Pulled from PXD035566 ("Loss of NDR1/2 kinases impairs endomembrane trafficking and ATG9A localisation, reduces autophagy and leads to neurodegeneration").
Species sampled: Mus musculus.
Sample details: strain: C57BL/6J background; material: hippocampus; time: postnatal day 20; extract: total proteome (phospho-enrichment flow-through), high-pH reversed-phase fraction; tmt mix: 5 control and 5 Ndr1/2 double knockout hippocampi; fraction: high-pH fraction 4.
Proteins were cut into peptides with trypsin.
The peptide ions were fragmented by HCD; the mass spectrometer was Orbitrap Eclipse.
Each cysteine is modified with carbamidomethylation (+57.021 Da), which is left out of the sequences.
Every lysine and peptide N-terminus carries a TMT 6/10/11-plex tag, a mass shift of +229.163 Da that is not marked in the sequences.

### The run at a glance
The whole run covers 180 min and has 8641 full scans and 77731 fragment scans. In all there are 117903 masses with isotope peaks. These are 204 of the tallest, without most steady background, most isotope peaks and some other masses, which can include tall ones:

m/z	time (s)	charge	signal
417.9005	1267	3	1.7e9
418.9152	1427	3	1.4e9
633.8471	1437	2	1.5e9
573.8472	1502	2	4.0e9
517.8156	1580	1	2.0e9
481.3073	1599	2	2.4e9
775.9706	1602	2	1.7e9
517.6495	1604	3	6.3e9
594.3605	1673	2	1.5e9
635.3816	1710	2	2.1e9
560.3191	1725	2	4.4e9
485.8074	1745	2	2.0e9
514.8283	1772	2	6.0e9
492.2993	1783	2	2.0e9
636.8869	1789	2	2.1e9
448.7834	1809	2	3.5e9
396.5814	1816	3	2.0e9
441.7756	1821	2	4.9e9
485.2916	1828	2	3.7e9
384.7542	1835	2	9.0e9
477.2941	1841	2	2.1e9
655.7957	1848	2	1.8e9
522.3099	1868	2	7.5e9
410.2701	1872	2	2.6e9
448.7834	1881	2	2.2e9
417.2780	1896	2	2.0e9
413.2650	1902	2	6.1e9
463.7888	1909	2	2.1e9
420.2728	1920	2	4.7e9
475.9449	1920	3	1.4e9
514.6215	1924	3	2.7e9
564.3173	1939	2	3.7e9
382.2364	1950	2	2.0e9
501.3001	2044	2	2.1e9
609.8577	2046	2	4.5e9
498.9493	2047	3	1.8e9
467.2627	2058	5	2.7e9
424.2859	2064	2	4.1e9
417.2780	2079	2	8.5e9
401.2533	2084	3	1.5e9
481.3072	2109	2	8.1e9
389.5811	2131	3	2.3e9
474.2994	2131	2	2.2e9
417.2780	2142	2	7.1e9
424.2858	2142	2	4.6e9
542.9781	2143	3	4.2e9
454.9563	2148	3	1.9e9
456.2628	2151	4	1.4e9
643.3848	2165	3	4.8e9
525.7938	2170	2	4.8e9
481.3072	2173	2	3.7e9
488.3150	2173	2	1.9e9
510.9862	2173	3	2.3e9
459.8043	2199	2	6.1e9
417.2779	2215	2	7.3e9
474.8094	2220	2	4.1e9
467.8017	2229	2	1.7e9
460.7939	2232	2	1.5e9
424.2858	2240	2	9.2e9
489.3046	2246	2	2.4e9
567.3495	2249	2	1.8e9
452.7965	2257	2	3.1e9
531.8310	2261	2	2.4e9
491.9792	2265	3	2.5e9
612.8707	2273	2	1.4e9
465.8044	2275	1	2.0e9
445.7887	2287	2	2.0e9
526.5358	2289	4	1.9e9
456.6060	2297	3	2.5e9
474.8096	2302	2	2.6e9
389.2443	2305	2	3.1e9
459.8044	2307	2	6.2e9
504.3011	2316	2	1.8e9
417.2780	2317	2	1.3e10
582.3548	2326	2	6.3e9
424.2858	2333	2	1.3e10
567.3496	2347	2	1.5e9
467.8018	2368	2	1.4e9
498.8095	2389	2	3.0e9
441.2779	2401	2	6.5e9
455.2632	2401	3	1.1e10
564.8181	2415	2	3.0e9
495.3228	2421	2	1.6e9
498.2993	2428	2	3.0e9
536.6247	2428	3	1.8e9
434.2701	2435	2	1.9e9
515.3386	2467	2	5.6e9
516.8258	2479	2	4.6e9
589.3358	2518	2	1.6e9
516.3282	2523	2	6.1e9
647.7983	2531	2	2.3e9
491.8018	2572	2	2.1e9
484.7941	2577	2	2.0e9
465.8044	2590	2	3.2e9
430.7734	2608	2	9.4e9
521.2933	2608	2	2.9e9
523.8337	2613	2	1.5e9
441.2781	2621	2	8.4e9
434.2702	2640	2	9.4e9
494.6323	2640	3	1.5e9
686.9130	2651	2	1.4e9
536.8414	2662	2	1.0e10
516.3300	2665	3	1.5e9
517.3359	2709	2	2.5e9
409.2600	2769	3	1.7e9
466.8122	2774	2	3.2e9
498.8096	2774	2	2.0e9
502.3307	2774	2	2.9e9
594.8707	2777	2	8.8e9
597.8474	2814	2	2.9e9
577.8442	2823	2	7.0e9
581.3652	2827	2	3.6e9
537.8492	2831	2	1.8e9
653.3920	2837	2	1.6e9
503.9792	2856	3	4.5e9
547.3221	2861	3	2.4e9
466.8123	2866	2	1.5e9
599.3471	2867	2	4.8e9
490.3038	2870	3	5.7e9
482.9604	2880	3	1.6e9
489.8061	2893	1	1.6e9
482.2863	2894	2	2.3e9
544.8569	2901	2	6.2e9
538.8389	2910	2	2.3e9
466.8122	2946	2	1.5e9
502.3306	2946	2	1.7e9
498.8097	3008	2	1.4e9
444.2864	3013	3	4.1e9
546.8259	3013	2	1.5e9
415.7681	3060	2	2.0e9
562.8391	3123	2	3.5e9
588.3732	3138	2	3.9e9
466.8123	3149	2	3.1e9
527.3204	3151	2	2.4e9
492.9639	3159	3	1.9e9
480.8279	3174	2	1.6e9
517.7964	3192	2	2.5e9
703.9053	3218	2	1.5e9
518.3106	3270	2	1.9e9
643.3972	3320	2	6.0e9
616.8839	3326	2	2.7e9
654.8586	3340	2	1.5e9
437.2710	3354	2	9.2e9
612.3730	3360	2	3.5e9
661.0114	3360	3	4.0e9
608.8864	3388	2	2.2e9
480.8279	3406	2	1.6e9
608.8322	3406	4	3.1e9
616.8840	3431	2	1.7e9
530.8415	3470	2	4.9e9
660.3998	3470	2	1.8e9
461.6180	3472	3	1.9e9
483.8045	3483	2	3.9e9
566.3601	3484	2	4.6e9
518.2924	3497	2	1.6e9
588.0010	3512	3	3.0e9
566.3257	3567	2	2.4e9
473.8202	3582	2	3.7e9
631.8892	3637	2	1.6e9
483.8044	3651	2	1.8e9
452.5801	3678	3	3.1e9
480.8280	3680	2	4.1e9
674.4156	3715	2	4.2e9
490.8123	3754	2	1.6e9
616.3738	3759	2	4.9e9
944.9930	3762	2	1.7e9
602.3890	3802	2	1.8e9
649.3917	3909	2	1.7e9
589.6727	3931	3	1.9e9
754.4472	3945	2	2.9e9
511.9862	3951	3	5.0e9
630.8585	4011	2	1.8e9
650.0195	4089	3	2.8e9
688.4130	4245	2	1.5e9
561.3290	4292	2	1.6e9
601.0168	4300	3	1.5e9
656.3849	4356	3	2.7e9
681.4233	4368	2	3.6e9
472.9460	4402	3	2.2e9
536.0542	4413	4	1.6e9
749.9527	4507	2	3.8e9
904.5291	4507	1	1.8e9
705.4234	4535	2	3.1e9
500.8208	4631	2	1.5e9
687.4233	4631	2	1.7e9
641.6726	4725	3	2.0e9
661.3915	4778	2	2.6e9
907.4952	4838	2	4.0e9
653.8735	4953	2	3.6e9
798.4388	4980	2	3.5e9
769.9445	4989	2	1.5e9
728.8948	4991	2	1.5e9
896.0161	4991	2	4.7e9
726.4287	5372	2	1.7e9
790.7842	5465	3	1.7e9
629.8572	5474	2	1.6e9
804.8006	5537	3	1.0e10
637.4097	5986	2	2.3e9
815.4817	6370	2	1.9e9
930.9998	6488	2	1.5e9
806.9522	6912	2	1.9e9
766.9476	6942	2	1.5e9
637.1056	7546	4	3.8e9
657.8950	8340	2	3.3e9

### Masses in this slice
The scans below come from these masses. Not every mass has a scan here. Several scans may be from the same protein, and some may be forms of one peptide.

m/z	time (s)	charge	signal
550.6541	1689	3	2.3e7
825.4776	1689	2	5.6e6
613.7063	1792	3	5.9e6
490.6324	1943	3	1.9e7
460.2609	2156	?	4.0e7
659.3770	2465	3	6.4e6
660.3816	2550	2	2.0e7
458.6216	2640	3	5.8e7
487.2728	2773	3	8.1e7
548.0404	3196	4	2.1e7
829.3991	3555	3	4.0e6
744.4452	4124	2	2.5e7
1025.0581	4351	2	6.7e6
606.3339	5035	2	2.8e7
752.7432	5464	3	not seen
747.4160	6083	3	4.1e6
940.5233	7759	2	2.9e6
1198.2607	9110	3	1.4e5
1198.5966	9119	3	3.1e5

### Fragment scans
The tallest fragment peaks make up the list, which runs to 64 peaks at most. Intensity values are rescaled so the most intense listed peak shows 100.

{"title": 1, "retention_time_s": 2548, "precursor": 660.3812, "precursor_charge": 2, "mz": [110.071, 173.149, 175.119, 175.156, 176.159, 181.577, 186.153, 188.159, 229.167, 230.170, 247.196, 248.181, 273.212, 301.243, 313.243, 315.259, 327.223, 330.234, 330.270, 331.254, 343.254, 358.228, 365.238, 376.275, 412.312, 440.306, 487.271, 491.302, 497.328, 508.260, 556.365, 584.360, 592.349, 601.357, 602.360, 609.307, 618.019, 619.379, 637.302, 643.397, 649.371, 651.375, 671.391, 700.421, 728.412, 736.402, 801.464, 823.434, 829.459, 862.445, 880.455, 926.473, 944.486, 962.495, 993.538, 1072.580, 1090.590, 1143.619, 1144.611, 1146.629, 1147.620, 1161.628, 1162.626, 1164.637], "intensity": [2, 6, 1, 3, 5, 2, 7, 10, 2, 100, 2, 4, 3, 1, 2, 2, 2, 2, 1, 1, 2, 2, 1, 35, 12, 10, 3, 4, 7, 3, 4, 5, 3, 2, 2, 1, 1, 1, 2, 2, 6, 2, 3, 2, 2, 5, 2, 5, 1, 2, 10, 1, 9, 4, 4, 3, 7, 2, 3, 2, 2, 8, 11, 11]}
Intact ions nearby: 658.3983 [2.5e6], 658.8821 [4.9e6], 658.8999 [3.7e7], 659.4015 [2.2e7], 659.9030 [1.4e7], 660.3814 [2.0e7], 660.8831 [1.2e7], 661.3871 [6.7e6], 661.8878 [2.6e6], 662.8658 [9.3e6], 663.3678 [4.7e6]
Putative peptide: PLGSSGTDK 99%
From: Intersectin-1 (Itsn1, Q9Z0R4)
Explained peaks: y1 at 376.275; y2 at 491.302; y3 at 592.349; y4 at 649.371; y5 at 736.402; y6 at 823.434; y7 at 880.455; y8 at 993.538; b1 at 327.223; b2 at 440.306; b3 at 497.328; b4 at 584.360; b5 at 671.391; b6 at 728.412; b7 at 829.459; b8 at 944.486; y7-H2O at 862.445; b8-H2O at 926.473; a2 at 412.312; a4 at 556.365; a5 at 643.397; a6 at 700.421; a7 at 801.464; prec-H2O++ at 651.375; whole tag at 230.170

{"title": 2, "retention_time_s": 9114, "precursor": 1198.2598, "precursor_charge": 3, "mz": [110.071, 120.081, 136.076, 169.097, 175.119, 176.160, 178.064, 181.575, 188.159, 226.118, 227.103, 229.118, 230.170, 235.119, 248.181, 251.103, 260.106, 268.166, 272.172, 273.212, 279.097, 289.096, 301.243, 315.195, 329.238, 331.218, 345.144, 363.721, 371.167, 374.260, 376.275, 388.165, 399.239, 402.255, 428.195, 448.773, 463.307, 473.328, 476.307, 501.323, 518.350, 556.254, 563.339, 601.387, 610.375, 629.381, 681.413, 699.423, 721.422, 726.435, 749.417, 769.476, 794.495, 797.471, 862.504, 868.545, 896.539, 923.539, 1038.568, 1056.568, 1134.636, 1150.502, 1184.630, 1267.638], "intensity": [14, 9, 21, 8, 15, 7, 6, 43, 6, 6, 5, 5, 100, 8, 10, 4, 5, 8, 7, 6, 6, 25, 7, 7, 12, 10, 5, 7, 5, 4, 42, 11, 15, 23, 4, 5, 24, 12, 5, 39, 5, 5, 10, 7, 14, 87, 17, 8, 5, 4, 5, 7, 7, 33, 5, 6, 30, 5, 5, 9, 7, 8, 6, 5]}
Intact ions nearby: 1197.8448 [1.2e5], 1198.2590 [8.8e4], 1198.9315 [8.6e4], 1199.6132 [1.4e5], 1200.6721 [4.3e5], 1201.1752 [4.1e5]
Putative peptide: TAVQPAVCQVIGMYDYTAQNDDELAFSK 99%
From: Intersectin-1 (Itsn1, Q9Z0R4)
Explained peaks: y1 at 376.275; y2 at 463.307; y3 at 610.375; y4 at 681.413; y5 at 794.495; y6 at 923.539; y7 at 1038.568; y9 at 1267.638; b1 at 331.218; b2 at 402.255; b3 at 501.323; b4 at 629.381; b5 at 726.435; b6 at 797.471; b7 at 896.539; b8 at 1056.568; b9 at 1184.630; a2 at 374.260; a3 at 473.328; a4 at 601.387; a6 at 769.476; a7 at 868.545; PA internal at 169.097; QP internal at 226.118; YD-CO internal at 251.103; VC internal at 260.106; PAV internal at 268.166; YD internal at 279.097; CQ internal at 289.096; VCQ internal at 388.165; PAVC internal at 428.195; PAVCQ internal at 556.254; imm(F) at 120.081; imm(Y) at 136.076; whole tag at 230.170

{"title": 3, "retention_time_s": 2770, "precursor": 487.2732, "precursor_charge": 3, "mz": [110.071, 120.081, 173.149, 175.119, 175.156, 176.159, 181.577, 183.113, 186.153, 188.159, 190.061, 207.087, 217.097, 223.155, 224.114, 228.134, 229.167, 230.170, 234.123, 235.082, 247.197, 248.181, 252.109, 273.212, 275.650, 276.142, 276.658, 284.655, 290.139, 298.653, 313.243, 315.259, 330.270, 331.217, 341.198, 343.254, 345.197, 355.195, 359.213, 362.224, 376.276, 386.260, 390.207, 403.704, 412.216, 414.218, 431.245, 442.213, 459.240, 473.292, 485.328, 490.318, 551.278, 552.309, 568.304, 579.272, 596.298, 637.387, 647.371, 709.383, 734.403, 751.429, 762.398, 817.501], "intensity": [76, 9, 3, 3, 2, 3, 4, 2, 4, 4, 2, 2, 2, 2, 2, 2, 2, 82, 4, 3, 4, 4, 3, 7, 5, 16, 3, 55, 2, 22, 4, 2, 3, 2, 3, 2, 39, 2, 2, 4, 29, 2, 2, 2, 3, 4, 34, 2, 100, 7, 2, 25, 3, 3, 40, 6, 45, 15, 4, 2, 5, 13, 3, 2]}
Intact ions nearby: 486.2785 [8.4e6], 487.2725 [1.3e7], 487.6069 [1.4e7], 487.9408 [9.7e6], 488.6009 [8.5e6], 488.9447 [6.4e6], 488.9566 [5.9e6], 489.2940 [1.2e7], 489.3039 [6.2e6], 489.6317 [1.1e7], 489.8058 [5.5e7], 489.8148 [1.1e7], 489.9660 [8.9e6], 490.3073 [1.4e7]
Putative peptide: DNHLNFNK 99%
From: Intersectin-1 (Itsn1, Q9Z0R4)
Explained peaks: y1 at 376.276; y2 at 490.318; y3 at 637.387; y4 at 751.429; b1 at 345.197; b2 at 459.240; b3 at 596.298; b3++ at 298.653; b4 at 709.383; b4++ at 355.195; b5++ at 412.216; y2-NH3 at 473.292; y4-NH3 at 734.403; b2-NH3 at 442.213; b3-NH3 at 579.272; b3-NH3++ at 290.139; b5-NH3++ at 403.704; a2 at 431.245; a3 at 568.304; NH-CO internal at 224.114; LN internal at 228.134; NH internal at 252.109; imm(H) at 110.071; imm(F) at 120.081; whole tag at 230.170

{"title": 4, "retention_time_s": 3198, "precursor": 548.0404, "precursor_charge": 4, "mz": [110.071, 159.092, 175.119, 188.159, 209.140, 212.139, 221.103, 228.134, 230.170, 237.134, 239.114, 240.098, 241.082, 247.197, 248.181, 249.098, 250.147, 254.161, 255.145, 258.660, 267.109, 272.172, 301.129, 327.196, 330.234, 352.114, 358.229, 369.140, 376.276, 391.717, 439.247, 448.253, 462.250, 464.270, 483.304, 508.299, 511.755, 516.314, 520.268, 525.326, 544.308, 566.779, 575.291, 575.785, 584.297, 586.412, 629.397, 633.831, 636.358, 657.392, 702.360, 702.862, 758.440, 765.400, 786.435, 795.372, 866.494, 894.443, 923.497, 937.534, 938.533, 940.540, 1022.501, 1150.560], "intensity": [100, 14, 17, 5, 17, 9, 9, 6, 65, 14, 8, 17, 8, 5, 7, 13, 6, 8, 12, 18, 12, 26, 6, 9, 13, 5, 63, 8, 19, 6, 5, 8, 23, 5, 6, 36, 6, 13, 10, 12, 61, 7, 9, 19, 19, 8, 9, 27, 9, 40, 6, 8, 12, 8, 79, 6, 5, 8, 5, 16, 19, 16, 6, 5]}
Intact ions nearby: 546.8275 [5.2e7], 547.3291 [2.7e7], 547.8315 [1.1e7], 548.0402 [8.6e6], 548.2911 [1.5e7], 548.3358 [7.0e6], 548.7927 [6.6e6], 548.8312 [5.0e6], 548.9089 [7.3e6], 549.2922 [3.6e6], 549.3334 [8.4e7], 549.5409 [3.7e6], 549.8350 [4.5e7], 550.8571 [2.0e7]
Putative peptide: QWLEHVQQEEQPRPR 99%
From: Intersectin-1 (Itsn1, Q9Z0R4)
Explained peaks: y1 at 175.119; y2 at 272.172; y4 at 525.326; y5++ at 327.196; y6++ at 391.717; y8++ at 520.268; y9++ at 584.297; y10++ at 633.831; y11++ at 702.360; b1 at 358.229; b2 at 544.308; b3 at 657.392; b4 at 786.435; b5 at 923.497; b5++ at 462.250; y2-H2O at 254.161; y2-NH3 at 255.145; y4-NH3 at 508.299; y5-NH3 at 636.358; y6-NH3 at 765.400; y7-NH3 at 894.443; y8-NH3 at 1022.501; y8-NH3++ at 511.755; y9-NH3 at 1150.560; y9-H2O++ at 575.291; y9-NH3++ at 575.785; a1 at 330.234; a2 at 516.314; a3 at 629.397; a4 at 758.440; HV-CO internal at 209.140; VQ internal at 228.134; HV internal at 237.134; EH-CO internal at 239.114; EH-H2O internal at 249.098; EH internal at 267.109; imm(H) at 110.071; imm(W) at 159.092; whole tag at 230.170; y11++ iso1 at 702.862

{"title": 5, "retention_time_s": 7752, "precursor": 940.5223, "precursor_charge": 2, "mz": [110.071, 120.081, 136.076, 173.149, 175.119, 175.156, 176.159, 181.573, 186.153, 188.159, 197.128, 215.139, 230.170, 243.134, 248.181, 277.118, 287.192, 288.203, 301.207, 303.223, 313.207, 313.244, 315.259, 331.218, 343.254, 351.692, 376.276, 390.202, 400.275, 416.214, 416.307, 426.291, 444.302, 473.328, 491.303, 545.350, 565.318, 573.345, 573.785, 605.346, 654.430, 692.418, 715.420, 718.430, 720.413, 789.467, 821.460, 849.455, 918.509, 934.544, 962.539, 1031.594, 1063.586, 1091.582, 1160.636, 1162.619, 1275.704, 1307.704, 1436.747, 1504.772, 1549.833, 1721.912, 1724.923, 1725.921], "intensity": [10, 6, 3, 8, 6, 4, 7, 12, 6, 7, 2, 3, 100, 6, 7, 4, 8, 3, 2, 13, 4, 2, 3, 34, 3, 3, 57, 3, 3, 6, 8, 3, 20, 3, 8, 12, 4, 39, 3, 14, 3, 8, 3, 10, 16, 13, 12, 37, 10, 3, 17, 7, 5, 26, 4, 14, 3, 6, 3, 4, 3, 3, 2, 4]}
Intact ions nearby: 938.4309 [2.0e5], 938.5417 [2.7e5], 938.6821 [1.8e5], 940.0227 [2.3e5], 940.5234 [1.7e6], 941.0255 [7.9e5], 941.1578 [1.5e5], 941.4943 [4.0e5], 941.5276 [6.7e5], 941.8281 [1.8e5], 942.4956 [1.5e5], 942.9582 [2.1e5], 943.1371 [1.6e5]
Putative peptide: TLEFELEALNDK 99%
From: Intersectin-1 (Itsn1, Q9Z0R4)
Explained peaks: y1 at 376.276; y2 at 491.303; y3 at 605.346; y4 at 718.430; y5 at 789.467; y6 at 918.509; y7 at 1031.594; y8 at 1160.636; y9 at 1307.704; y10 at 1436.747; y11 at 1549.833; b1 at 331.218; b2 at 444.302; b3 at 573.345; b4 at 720.413; b5 at 849.455; b6 at 962.539; b7 at 1091.582; b8 at 1162.619; b9 at 1275.704; b11 at 1504.772; b2-H2O at 426.291; a1 at 303.223; a2 at 416.307; a3 at 545.350; a4 at 692.418; a5 at 821.460; a6 at 934.544; a7 at 1063.586; LE-CO internal at 215.139; LE internal at 243.134; EF internal at 277.118; LEF internal at 390.202; imm(F) at 120.081; whole tag at 230.170

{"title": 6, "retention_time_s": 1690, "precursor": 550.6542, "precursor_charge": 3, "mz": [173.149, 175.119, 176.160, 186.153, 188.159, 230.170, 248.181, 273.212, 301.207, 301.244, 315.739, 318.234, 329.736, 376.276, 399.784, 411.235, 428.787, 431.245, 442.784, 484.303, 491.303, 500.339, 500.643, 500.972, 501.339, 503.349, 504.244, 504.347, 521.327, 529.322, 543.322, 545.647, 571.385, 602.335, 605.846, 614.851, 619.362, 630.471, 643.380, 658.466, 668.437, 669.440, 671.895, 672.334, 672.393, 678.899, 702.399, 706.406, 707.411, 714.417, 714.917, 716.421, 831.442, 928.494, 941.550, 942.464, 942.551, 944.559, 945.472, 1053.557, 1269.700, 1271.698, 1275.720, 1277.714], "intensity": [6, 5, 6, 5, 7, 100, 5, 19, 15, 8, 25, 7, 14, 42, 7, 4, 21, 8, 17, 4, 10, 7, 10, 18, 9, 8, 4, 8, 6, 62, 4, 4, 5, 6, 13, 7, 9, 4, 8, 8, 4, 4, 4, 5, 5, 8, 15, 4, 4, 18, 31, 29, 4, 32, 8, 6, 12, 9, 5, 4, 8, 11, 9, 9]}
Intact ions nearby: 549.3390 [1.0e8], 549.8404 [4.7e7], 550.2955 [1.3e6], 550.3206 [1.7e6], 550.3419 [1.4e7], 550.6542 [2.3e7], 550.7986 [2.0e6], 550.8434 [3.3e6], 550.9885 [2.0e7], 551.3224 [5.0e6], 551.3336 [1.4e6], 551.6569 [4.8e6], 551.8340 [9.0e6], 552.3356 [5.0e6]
Putative peptide: AKPEM[Oxidation]QDK 99%
From: Intersectin-1 (Itsn1, Q9Z0R4)
Explained peaks: y1 at 376.276; y2 at 491.303; y3 at 619.362; b1 at 301.207; b2 at 658.466; b2++ at 329.736; b4++ at 442.784; y3-NH3 at 602.335; y4-CH4SO at 702.399; y5-CH4SO at 831.442; y6-CH4SO at 928.494; a1 at 273.212; a2 at 630.471; prec-CH4SO+++ at 529.322; whole tag at 230.170

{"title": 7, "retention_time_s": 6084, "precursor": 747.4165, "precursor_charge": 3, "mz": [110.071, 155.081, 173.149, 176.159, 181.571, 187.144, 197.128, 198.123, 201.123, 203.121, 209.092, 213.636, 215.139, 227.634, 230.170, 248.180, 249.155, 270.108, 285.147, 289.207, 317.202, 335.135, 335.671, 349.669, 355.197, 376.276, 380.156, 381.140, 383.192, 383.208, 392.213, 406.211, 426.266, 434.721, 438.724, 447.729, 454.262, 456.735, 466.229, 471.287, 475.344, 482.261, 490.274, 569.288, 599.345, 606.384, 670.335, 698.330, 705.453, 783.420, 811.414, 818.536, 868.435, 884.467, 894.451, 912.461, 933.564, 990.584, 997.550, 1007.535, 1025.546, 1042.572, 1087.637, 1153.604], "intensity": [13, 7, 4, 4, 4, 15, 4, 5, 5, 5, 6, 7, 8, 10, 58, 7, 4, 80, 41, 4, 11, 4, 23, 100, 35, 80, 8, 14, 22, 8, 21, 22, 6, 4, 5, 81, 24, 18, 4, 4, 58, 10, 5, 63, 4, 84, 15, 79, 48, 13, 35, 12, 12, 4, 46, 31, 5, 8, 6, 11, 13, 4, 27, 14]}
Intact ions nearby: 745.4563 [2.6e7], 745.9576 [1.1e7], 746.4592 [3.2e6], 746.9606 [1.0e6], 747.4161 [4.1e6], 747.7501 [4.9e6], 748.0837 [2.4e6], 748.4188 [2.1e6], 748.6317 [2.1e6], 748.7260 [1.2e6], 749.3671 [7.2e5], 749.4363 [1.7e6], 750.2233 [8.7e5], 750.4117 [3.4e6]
Putative peptide: SHDEITIQPGDIVMVK 99%
From: a variant or close relative of Intersectin-1 (Itsn1, Q9Z0R4)
Explained peaks: y1 at 376.276; y2 at 475.344; y3 at 606.384; y4 at 705.453; y5 at 818.536; y6 at 933.564; y7 at 990.584; y8 at 1087.637; b1 at 317.202; b2 at 454.262; b2++ at 227.634; b3 at 569.288; b3++ at 285.147; b4 at 698.330; b4++ at 349.669; b5 at 811.414; b5++ at 406.211; b6 at 912.461; b6++ at 456.735; b7 at 1025.546; b8 at 1153.604; y9-H2O++ at 599.345; b6-H2O at 894.451; b6-H2O++ at 447.729; b7-H2O at 1007.535; a1 at 289.207; a2 at 426.266; a4 at 670.335; a5 at 783.420; a6 at 884.467; a7 at 997.550; PG internal at 155.081; IT-CO internal at 187.144; IT-H2O internal at 197.128; IT internal at 215.139; PGD internal at 270.108; PGDI internal at 383.192; PGDIV internal at 482.261; imm(H) at 110.071; whole tag at 230.170

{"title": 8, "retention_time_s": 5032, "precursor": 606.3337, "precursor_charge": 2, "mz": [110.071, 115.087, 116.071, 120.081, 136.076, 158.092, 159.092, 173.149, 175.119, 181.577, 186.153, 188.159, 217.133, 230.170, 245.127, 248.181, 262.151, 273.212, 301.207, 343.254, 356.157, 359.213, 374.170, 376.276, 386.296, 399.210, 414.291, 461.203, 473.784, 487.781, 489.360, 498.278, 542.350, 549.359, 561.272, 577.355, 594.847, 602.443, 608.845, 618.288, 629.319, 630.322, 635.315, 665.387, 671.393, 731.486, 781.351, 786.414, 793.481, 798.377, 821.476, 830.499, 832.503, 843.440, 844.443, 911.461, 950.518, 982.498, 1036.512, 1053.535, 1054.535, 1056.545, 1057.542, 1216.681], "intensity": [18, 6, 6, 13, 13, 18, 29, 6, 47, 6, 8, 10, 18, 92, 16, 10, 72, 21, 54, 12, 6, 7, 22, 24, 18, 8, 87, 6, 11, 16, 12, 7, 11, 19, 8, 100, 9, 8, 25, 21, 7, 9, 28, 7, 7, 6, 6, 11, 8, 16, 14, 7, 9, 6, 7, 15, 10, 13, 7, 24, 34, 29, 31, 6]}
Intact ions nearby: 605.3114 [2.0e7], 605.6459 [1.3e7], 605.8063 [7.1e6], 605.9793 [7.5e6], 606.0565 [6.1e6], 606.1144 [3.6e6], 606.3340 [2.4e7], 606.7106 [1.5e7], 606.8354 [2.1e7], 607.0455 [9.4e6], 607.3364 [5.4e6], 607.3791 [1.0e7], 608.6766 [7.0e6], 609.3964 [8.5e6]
Putative peptide: ALYPFESR 99%
From: Intersectin-1 (Itsn1, Q9Z0R4)
Explained peaks: y1 at 175.119; y2 at 262.151; y5 at 635.315; y6 at 798.377; y7 at 911.461; b1 at 301.207; b2 at 414.291; b3 at 577.355; b5 at 821.476; b6 at 950.518; y1-NH3 at 158.092; y2-NH3 at 245.127; y3-NH3 at 374.170; y5-NH3 at 618.288; y6-NH3 at 781.351; a1 at 273.212; a2 at 386.296; a3 at 549.359; a5 at 793.481; PFES internal at 461.203; imm(F) at 120.081; imm(Y) at 136.076; whole tag at 230.170

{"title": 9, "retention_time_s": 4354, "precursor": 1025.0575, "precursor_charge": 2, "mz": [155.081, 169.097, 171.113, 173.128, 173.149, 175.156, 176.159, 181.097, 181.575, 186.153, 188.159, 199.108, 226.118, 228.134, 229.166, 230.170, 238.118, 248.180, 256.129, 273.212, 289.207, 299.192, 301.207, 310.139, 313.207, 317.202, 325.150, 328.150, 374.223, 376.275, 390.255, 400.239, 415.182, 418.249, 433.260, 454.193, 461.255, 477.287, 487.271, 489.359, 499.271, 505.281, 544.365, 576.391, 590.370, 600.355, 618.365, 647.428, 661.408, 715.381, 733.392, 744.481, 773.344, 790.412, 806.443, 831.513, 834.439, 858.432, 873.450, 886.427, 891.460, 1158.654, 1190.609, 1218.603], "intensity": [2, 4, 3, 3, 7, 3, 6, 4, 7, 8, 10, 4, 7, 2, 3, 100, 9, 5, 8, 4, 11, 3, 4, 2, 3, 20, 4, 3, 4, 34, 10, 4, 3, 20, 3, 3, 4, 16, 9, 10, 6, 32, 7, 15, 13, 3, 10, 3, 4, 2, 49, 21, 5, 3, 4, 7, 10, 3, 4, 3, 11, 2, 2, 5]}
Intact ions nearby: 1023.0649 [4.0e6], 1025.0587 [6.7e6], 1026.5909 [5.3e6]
Putative peptide: STSIDTGPTESPASLK 99%
From: Intersectin-1 (Itsn1, Q9Z0R4)
Explained peaks: y1 at 376.275; y2 at 489.359; y3 at 576.391; y4 at 647.428; y5 at 744.481; y6 at 831.513; y9 at 1158.654; b1 at 317.202; b2 at 418.249; b3 at 505.281; b4 at 618.365; b5 at 733.392; b6 at 834.439; b7 at 891.460; b10 at 1218.603; b2-H2O at 400.239; b3-H2O at 487.271; b4-H2O at 600.355; b5-H2O at 715.381; b7-H2O at 873.450; a1 at 289.207; a2 at 390.255; a3 at 477.287; a4 at 590.370; a6 at 806.443; a10 at 1190.609; GP internal at 155.081; PA internal at 169.097; PT-CO internal at 171.113; PT-H2O internal at 181.097; PT internal at 199.108; TGP-H2O internal at 238.118; TGP internal at 256.129; PTE-H2O internal at 310.139; PTE internal at 328.150; PTES internal at 415.182; whole tag at 230.170

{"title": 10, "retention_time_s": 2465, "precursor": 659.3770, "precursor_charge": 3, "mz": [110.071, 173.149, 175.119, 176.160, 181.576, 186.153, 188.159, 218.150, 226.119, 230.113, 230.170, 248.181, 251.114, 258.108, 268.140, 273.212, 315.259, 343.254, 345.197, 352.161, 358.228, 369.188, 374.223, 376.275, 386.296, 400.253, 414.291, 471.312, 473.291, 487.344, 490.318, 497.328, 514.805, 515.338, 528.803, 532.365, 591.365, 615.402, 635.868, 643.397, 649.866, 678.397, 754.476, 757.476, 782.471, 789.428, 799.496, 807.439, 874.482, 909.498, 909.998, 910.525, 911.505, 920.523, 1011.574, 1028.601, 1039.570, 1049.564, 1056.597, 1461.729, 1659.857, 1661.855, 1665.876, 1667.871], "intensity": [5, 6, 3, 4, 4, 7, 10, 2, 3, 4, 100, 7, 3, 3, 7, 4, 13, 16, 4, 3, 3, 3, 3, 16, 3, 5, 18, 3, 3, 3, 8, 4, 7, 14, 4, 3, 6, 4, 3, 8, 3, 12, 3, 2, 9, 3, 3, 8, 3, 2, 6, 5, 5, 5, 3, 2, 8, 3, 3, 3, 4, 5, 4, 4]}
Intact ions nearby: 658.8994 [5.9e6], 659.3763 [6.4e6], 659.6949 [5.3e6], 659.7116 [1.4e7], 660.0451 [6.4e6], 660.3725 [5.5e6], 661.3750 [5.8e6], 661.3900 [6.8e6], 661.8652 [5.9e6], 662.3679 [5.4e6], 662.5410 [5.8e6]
Putative peptide: LATQRQEIESTNK 99%
From: Intersectin-1 (Itsn1, Q9Z0R4)
Explained peaks: y1 at 376.275; y2 at 490.318; y3 at 591.365; y4 at 678.397; y5 at 807.439; y6 at 920.523; y7 at 1049.564; b1 at 343.254; b2 at 414.291; b3 at 515.338; b4 at 643.397; b5 at 799.496; b5++ at 400.253; b7 at 1056.597; b7++ at 528.803; b9++ at 649.866; y2-NH3 at 473.291; y5-H2O at 789.428; b3-H2O at 497.328; b5-NH3 at 782.471; b6-NH3 at 910.525; b7-NH3 at 1039.570; a1 at 315.259; a2 at 386.296; a3 at 487.344; a4 at 615.402; a7 at 1028.601; TQ internal at 230.113; QE internal at 258.108; whole tag at 230.170

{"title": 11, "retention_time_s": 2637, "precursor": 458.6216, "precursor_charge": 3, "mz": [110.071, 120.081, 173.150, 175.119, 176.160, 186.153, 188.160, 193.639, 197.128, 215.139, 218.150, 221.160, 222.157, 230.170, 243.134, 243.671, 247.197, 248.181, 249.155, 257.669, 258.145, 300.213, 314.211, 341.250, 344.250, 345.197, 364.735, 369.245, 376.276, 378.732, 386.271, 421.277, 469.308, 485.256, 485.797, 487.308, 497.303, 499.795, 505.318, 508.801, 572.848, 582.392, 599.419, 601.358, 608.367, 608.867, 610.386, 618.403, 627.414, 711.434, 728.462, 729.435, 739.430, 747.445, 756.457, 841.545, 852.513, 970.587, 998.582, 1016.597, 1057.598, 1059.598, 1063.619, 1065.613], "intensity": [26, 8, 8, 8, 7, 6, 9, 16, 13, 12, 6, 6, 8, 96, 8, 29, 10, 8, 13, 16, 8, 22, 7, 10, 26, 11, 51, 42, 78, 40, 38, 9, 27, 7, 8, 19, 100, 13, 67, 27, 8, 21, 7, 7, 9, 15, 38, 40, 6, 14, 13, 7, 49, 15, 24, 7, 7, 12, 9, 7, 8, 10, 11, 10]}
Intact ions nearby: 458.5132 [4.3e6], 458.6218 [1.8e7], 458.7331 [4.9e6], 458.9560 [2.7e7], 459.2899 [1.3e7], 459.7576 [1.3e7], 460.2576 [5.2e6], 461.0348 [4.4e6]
Putative peptide: RQLELEK 99%
From: Intersectin-1 (Itsn1, Q9Z0R4) (or a close relative)
Explained peaks: y1 at 376.276; y2 at 505.318; y3 at 618.403; y4 at 747.445; b1 at 386.271; b1++ at 193.639; b2++ at 257.669; b3 at 627.414; b3++ at 314.211; b4 at 756.457; b4++ at 378.732; b6 at 998.582; b6++ at 499.795; y2-H2O at 487.308; y4-H2O at 729.435; y6-H2O++ at 485.797; b2-NH3 at 497.303; b2-NH3++ at 249.155; b3-NH3 at 610.386; b4-NH3 at 739.430; b5-NH3 at 852.513; a3 at 599.419; a4 at 728.462; a6 at 970.587; LE-CO internal at 215.139; LE internal at 243.134; whole tag at 230.170

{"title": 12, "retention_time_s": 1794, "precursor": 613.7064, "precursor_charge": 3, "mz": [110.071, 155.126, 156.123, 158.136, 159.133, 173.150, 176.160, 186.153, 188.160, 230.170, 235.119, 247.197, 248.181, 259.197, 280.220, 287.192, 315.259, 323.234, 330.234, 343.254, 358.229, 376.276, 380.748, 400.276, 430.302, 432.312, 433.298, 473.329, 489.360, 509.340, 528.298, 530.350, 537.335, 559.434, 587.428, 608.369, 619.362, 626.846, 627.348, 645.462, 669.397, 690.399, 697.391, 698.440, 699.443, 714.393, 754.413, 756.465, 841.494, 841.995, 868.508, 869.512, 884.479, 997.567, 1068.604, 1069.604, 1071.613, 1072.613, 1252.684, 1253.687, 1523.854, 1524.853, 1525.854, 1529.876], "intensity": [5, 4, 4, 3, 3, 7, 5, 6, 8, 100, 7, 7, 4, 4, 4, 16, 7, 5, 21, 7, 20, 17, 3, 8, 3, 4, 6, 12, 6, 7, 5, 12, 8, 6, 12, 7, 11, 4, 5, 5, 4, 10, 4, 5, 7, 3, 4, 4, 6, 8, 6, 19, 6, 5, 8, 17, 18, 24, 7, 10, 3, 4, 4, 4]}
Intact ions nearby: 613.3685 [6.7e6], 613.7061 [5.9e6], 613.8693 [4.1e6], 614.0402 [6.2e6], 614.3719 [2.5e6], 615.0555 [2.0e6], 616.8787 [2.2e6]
Putative peptide: KPHEEDRLK 90%
From: Intersectin-1 (Itsn1, Q9Z0R4)
Explained peaks: y1 at 376.276; y2 at 489.360; y3 at 645.462; y3++ at 323.234; y4++ at 380.748; y8 at 1252.684; y8++ at 626.846; b1 at 587.428; a1 at 559.434; imm(H) at 110.071; whole tag at 230.170; y8++ iso1 at 627.348; y8 iso1 at 1253.687

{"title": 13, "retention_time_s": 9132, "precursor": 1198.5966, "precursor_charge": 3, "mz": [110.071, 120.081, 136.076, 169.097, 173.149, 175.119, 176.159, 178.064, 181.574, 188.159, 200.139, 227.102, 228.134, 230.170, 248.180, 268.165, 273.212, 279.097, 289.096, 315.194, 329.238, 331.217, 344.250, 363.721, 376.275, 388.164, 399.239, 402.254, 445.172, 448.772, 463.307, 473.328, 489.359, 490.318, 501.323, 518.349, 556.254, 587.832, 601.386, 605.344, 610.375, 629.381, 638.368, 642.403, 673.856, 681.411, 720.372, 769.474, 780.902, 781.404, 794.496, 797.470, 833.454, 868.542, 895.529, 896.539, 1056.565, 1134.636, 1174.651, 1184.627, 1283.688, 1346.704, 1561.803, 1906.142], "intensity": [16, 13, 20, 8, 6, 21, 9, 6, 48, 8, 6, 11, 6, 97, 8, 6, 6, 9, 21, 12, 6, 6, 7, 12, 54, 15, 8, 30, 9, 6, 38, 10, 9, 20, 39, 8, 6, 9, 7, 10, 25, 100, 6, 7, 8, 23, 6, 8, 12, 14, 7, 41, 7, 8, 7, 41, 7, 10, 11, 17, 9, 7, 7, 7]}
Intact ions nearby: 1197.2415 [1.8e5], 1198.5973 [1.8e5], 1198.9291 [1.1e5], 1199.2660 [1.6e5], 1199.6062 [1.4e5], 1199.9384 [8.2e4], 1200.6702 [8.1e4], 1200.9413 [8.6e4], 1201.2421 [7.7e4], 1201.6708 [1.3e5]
Putative peptide: TAVQPAVCQVIGMYDYTAQNDDELAFSK isolated at M+1 98%
From: Intersectin-1 (Itsn1, Q9Z0R4)
Explained peaks: y1 at 376.275; y2 at 463.307; y3 at 610.375; y4 at 681.411; y5 at 794.496; b1 at 331.217; b2 at 402.254; b3 at 501.323; b4 at 629.381; b6 at 797.470; b7 at 896.539; b8 at 1056.565; b9 at 1184.627; b10 at 1283.688; a3 at 473.328; a4 at 601.386; a6 at 769.474; a7 at 868.542; PA internal at 169.097; VQ-CO internal at 200.139; VQ internal at 228.134; PAV internal at 268.165; YD internal at 279.097; CQ internal at 289.096; VCQ internal at 388.164; PAVCQ internal at 556.254; imm(F) at 120.081; imm(Y) at 136.076; whole tag at 230.170

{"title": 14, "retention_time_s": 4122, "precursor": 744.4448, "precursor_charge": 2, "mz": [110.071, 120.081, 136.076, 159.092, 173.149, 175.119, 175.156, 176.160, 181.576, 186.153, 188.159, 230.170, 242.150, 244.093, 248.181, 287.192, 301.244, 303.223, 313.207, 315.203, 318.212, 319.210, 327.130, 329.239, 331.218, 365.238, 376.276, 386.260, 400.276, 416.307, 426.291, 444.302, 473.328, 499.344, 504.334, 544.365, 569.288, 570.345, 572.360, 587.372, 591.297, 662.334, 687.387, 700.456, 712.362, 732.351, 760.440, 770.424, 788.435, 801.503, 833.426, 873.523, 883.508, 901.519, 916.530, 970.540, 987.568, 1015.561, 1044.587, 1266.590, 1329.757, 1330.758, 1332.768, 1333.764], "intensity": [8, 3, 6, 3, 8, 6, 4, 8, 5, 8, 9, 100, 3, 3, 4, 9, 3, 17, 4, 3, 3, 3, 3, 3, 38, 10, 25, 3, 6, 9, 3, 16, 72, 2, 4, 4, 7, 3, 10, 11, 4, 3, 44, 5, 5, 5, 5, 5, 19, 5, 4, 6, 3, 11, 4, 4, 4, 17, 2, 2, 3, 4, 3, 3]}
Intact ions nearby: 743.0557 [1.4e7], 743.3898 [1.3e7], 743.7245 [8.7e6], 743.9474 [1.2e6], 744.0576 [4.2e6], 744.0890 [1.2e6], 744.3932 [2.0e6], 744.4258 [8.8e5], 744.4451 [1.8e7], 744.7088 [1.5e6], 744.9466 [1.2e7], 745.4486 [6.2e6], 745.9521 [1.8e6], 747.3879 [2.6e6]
Putative peptide: TIQDTLNPK 60% / TLQDTLNPK 35%
These differ only by I and L, which have the same mass.
From: Intersectin-1 (Itsn1, Q9Z0R4) (or a close relative)
Explained peaks (best match): y1 at 376.276; y2 at 473.328; y3 at 587.372; y4 at 700.456; y5 at 801.503; y6 at 916.530; y7 at 1044.587; b1 at 331.218; b2 at 444.302; b3 at 572.360; b4 at 687.387; b5 at 788.435; b6 at 901.519; b7 at 1015.561; y3-NH3 at 570.345; b2-H2O at 426.291; b5-H2O at 770.424; b6-H2O at 883.508; a1 at 303.223; a2 at 416.307; a3 at 544.365; a5 at 760.440; a6 at 873.523; a7 at 987.568; IQ internal at 242.150; QD internal at 244.093; whole tag at 230.170

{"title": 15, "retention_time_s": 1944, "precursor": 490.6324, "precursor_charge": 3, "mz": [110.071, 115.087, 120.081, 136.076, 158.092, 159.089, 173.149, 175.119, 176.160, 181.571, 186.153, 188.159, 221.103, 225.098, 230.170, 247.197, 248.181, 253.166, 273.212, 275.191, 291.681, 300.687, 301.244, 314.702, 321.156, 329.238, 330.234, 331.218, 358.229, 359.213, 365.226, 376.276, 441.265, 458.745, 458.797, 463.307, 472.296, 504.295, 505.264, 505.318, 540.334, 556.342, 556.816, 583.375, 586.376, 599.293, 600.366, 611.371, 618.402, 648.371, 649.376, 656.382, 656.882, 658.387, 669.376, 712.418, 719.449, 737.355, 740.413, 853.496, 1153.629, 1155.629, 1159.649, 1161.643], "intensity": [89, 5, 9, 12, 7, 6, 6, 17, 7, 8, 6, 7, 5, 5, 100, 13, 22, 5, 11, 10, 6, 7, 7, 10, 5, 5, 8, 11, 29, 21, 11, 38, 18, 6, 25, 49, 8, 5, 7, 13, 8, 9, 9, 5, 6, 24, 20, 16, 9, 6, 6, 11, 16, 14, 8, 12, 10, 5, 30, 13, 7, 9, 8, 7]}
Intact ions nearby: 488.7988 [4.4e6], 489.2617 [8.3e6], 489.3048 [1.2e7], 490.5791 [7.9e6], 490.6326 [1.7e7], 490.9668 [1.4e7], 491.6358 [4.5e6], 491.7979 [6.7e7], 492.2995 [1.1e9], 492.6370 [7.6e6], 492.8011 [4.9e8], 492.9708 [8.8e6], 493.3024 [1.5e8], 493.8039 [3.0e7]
Putative peptide: ELREIHSK 99%
From: Intersectin-1 (Itsn1, Q9Z0R4)
Explained peaks: y1 at 376.276; y2 at 463.307; y3 at 600.366; y3++ at 300.687; y7++ at 556.342; b1 at 359.213; b2 at 472.296; b3++ at 314.702; b6++ at 504.295; y3-H2O++ at 291.681; b3-NH3 at 611.371; b4-NH3 at 740.413; b5-NH3 at 853.496; a1 at 331.218; imm(H) at 110.071; whole tag at 230.170

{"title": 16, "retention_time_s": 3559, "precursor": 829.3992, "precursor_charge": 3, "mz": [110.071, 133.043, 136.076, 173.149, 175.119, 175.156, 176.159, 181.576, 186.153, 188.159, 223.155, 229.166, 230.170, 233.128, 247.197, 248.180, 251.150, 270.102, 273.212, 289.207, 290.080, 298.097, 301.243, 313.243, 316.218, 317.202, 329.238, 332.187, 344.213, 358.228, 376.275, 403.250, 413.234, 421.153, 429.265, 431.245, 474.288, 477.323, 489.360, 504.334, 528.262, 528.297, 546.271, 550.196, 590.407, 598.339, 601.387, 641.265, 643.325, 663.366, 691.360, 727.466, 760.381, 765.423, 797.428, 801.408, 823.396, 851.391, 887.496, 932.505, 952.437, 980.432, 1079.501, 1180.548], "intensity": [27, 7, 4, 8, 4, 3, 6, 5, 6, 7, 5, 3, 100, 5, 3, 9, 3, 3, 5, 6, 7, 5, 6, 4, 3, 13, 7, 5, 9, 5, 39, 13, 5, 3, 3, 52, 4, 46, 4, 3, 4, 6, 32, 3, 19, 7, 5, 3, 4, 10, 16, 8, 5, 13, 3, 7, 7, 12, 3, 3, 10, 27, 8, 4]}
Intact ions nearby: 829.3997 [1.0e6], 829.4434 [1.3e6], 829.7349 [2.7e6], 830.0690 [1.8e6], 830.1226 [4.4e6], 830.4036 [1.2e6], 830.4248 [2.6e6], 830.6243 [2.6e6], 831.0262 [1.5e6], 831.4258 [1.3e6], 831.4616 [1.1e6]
Putative peptide: SNPYCEVTM[Oxidation]GSQCHITK 99%
From: Intersectin-1 (Itsn1, Q9Z0R4)
Explained peaks: y1 at 376.275; y2 at 477.323; y3 at 590.407; y4 at 727.466; y5 at 887.496; b1 at 317.202; b2 at 431.245; b3 at 528.297; b4 at 691.360; b5 at 851.391; b6 at 980.432; b7 at 1079.501; b8 at 1180.548; b2-H2O at 413.234; a1 at 289.207; a2 at 403.250; a4 at 663.366; a6 at 952.437; prec-H2O+++ at 823.396; HI-CO internal at 223.155; HI internal at 251.150; CH-CO internal at 270.102; CE internal at 290.080; CH internal at 298.097; PYC internal at 421.153; PYCE internal at 550.196; imm(H) at 110.071; imm(C(cam)) at 133.043; imm(Y) at 136.076; whole tag at 230.170

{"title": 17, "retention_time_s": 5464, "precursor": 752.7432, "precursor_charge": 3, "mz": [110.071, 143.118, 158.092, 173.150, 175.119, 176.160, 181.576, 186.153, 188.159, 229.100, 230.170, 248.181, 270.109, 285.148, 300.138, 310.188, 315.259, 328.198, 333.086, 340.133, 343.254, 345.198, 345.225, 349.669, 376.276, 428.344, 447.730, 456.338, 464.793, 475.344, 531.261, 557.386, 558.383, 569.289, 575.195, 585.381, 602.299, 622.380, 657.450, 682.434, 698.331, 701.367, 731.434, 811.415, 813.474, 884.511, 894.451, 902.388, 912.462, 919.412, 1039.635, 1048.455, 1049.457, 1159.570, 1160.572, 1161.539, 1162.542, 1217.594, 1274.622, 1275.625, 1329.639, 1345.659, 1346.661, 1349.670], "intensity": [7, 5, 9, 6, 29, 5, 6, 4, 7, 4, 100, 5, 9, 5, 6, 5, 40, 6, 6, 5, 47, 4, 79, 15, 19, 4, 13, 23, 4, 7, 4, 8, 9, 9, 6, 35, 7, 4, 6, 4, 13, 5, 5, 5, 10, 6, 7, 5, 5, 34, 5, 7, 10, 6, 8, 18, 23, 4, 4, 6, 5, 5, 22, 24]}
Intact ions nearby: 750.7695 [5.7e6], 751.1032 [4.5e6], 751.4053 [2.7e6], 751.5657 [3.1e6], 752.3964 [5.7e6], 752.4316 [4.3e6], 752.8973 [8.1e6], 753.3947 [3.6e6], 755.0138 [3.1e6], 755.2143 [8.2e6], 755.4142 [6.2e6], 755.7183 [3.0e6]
Relative to scan 7, the neutral mass is about 15.98 Da heavier. The peaks in common include scan 7's b3, b3++, b4, b4++, b5, b6, y1 and y2. Moved by the same mass: that scan's y3 to 622.380.
Putative peptide: SHDEITIQPGDIVM[Oxidation]VK 50% / anything else 50%
From: a variant or close relative of Intersectin-1 (Itsn1, Q9Z0R4), if the peptide is right
Explained peaks: y1 at 376.276; y2 at 475.344; y3 at 622.380; b3 at 569.289; b3++ at 285.148; b4 at 698.331; b4++ at 349.669; b5 at 811.415; b6 at 912.462; y3-CH4SO at 558.383; y4-CH4SO at 657.450; y8-CH4SO at 1039.635; b6-H2O at 894.451; b6-H2O++ at 447.730; imm(H) at 110.071; whole tag at 230.170

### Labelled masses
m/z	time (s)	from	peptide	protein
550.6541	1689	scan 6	AKPEM[Oxidation]QDK	Itsn1
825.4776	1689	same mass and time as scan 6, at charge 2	AKPEM[Oxidation]QDK	Itsn1
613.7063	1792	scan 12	KPHEEDRLK	Itsn1
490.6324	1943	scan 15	ELREIHSK	Itsn1
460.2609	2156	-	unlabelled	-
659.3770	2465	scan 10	LATQRQEIESTNK	Itsn1
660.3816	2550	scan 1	PLGSSGTDK	Itsn1
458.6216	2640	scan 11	RQLELEK	Itsn1 (or a close relative)
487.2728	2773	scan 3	DNHLNFNK	Itsn1
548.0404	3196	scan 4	QWLEHVQQEEQPRPR	Itsn1
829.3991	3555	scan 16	SNPYCEVTM[Oxidation]GSQCHITK	Itsn1
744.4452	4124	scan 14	TIQDTLNPK (I or L uncertain)	Itsn1 (or a close relative)
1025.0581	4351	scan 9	STSIDTGPTESPASLK	Itsn1
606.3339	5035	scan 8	ALYPFESR	Itsn1
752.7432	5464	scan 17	SHDEITIQPGDIVM[Oxidation]VK (uncertain)	a variant or close relative of Itsn1, if the peptide is right
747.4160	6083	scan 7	SHDEITIQPGDIVMVK	a variant or close relative of Itsn1
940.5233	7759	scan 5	TLEFELEALNDK	Itsn1
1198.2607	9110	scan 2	TAVQPAVCQVIGMYDYTAQNDDELAFSK	Itsn1
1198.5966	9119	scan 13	TAVQPAVCQVIGMYDYTAQNDDELAFSK isolated at M+1	Itsn1

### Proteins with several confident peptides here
- Scans 1, 2, 3, 4, 5, 6, 7, 8, 9, 10, 11, 12, 13, 14, 15 and 16: 15 peptides of Intersectin-1 (Itsn1, Q9Z0R4) or of its close relatives. Scan 17 may belong here too.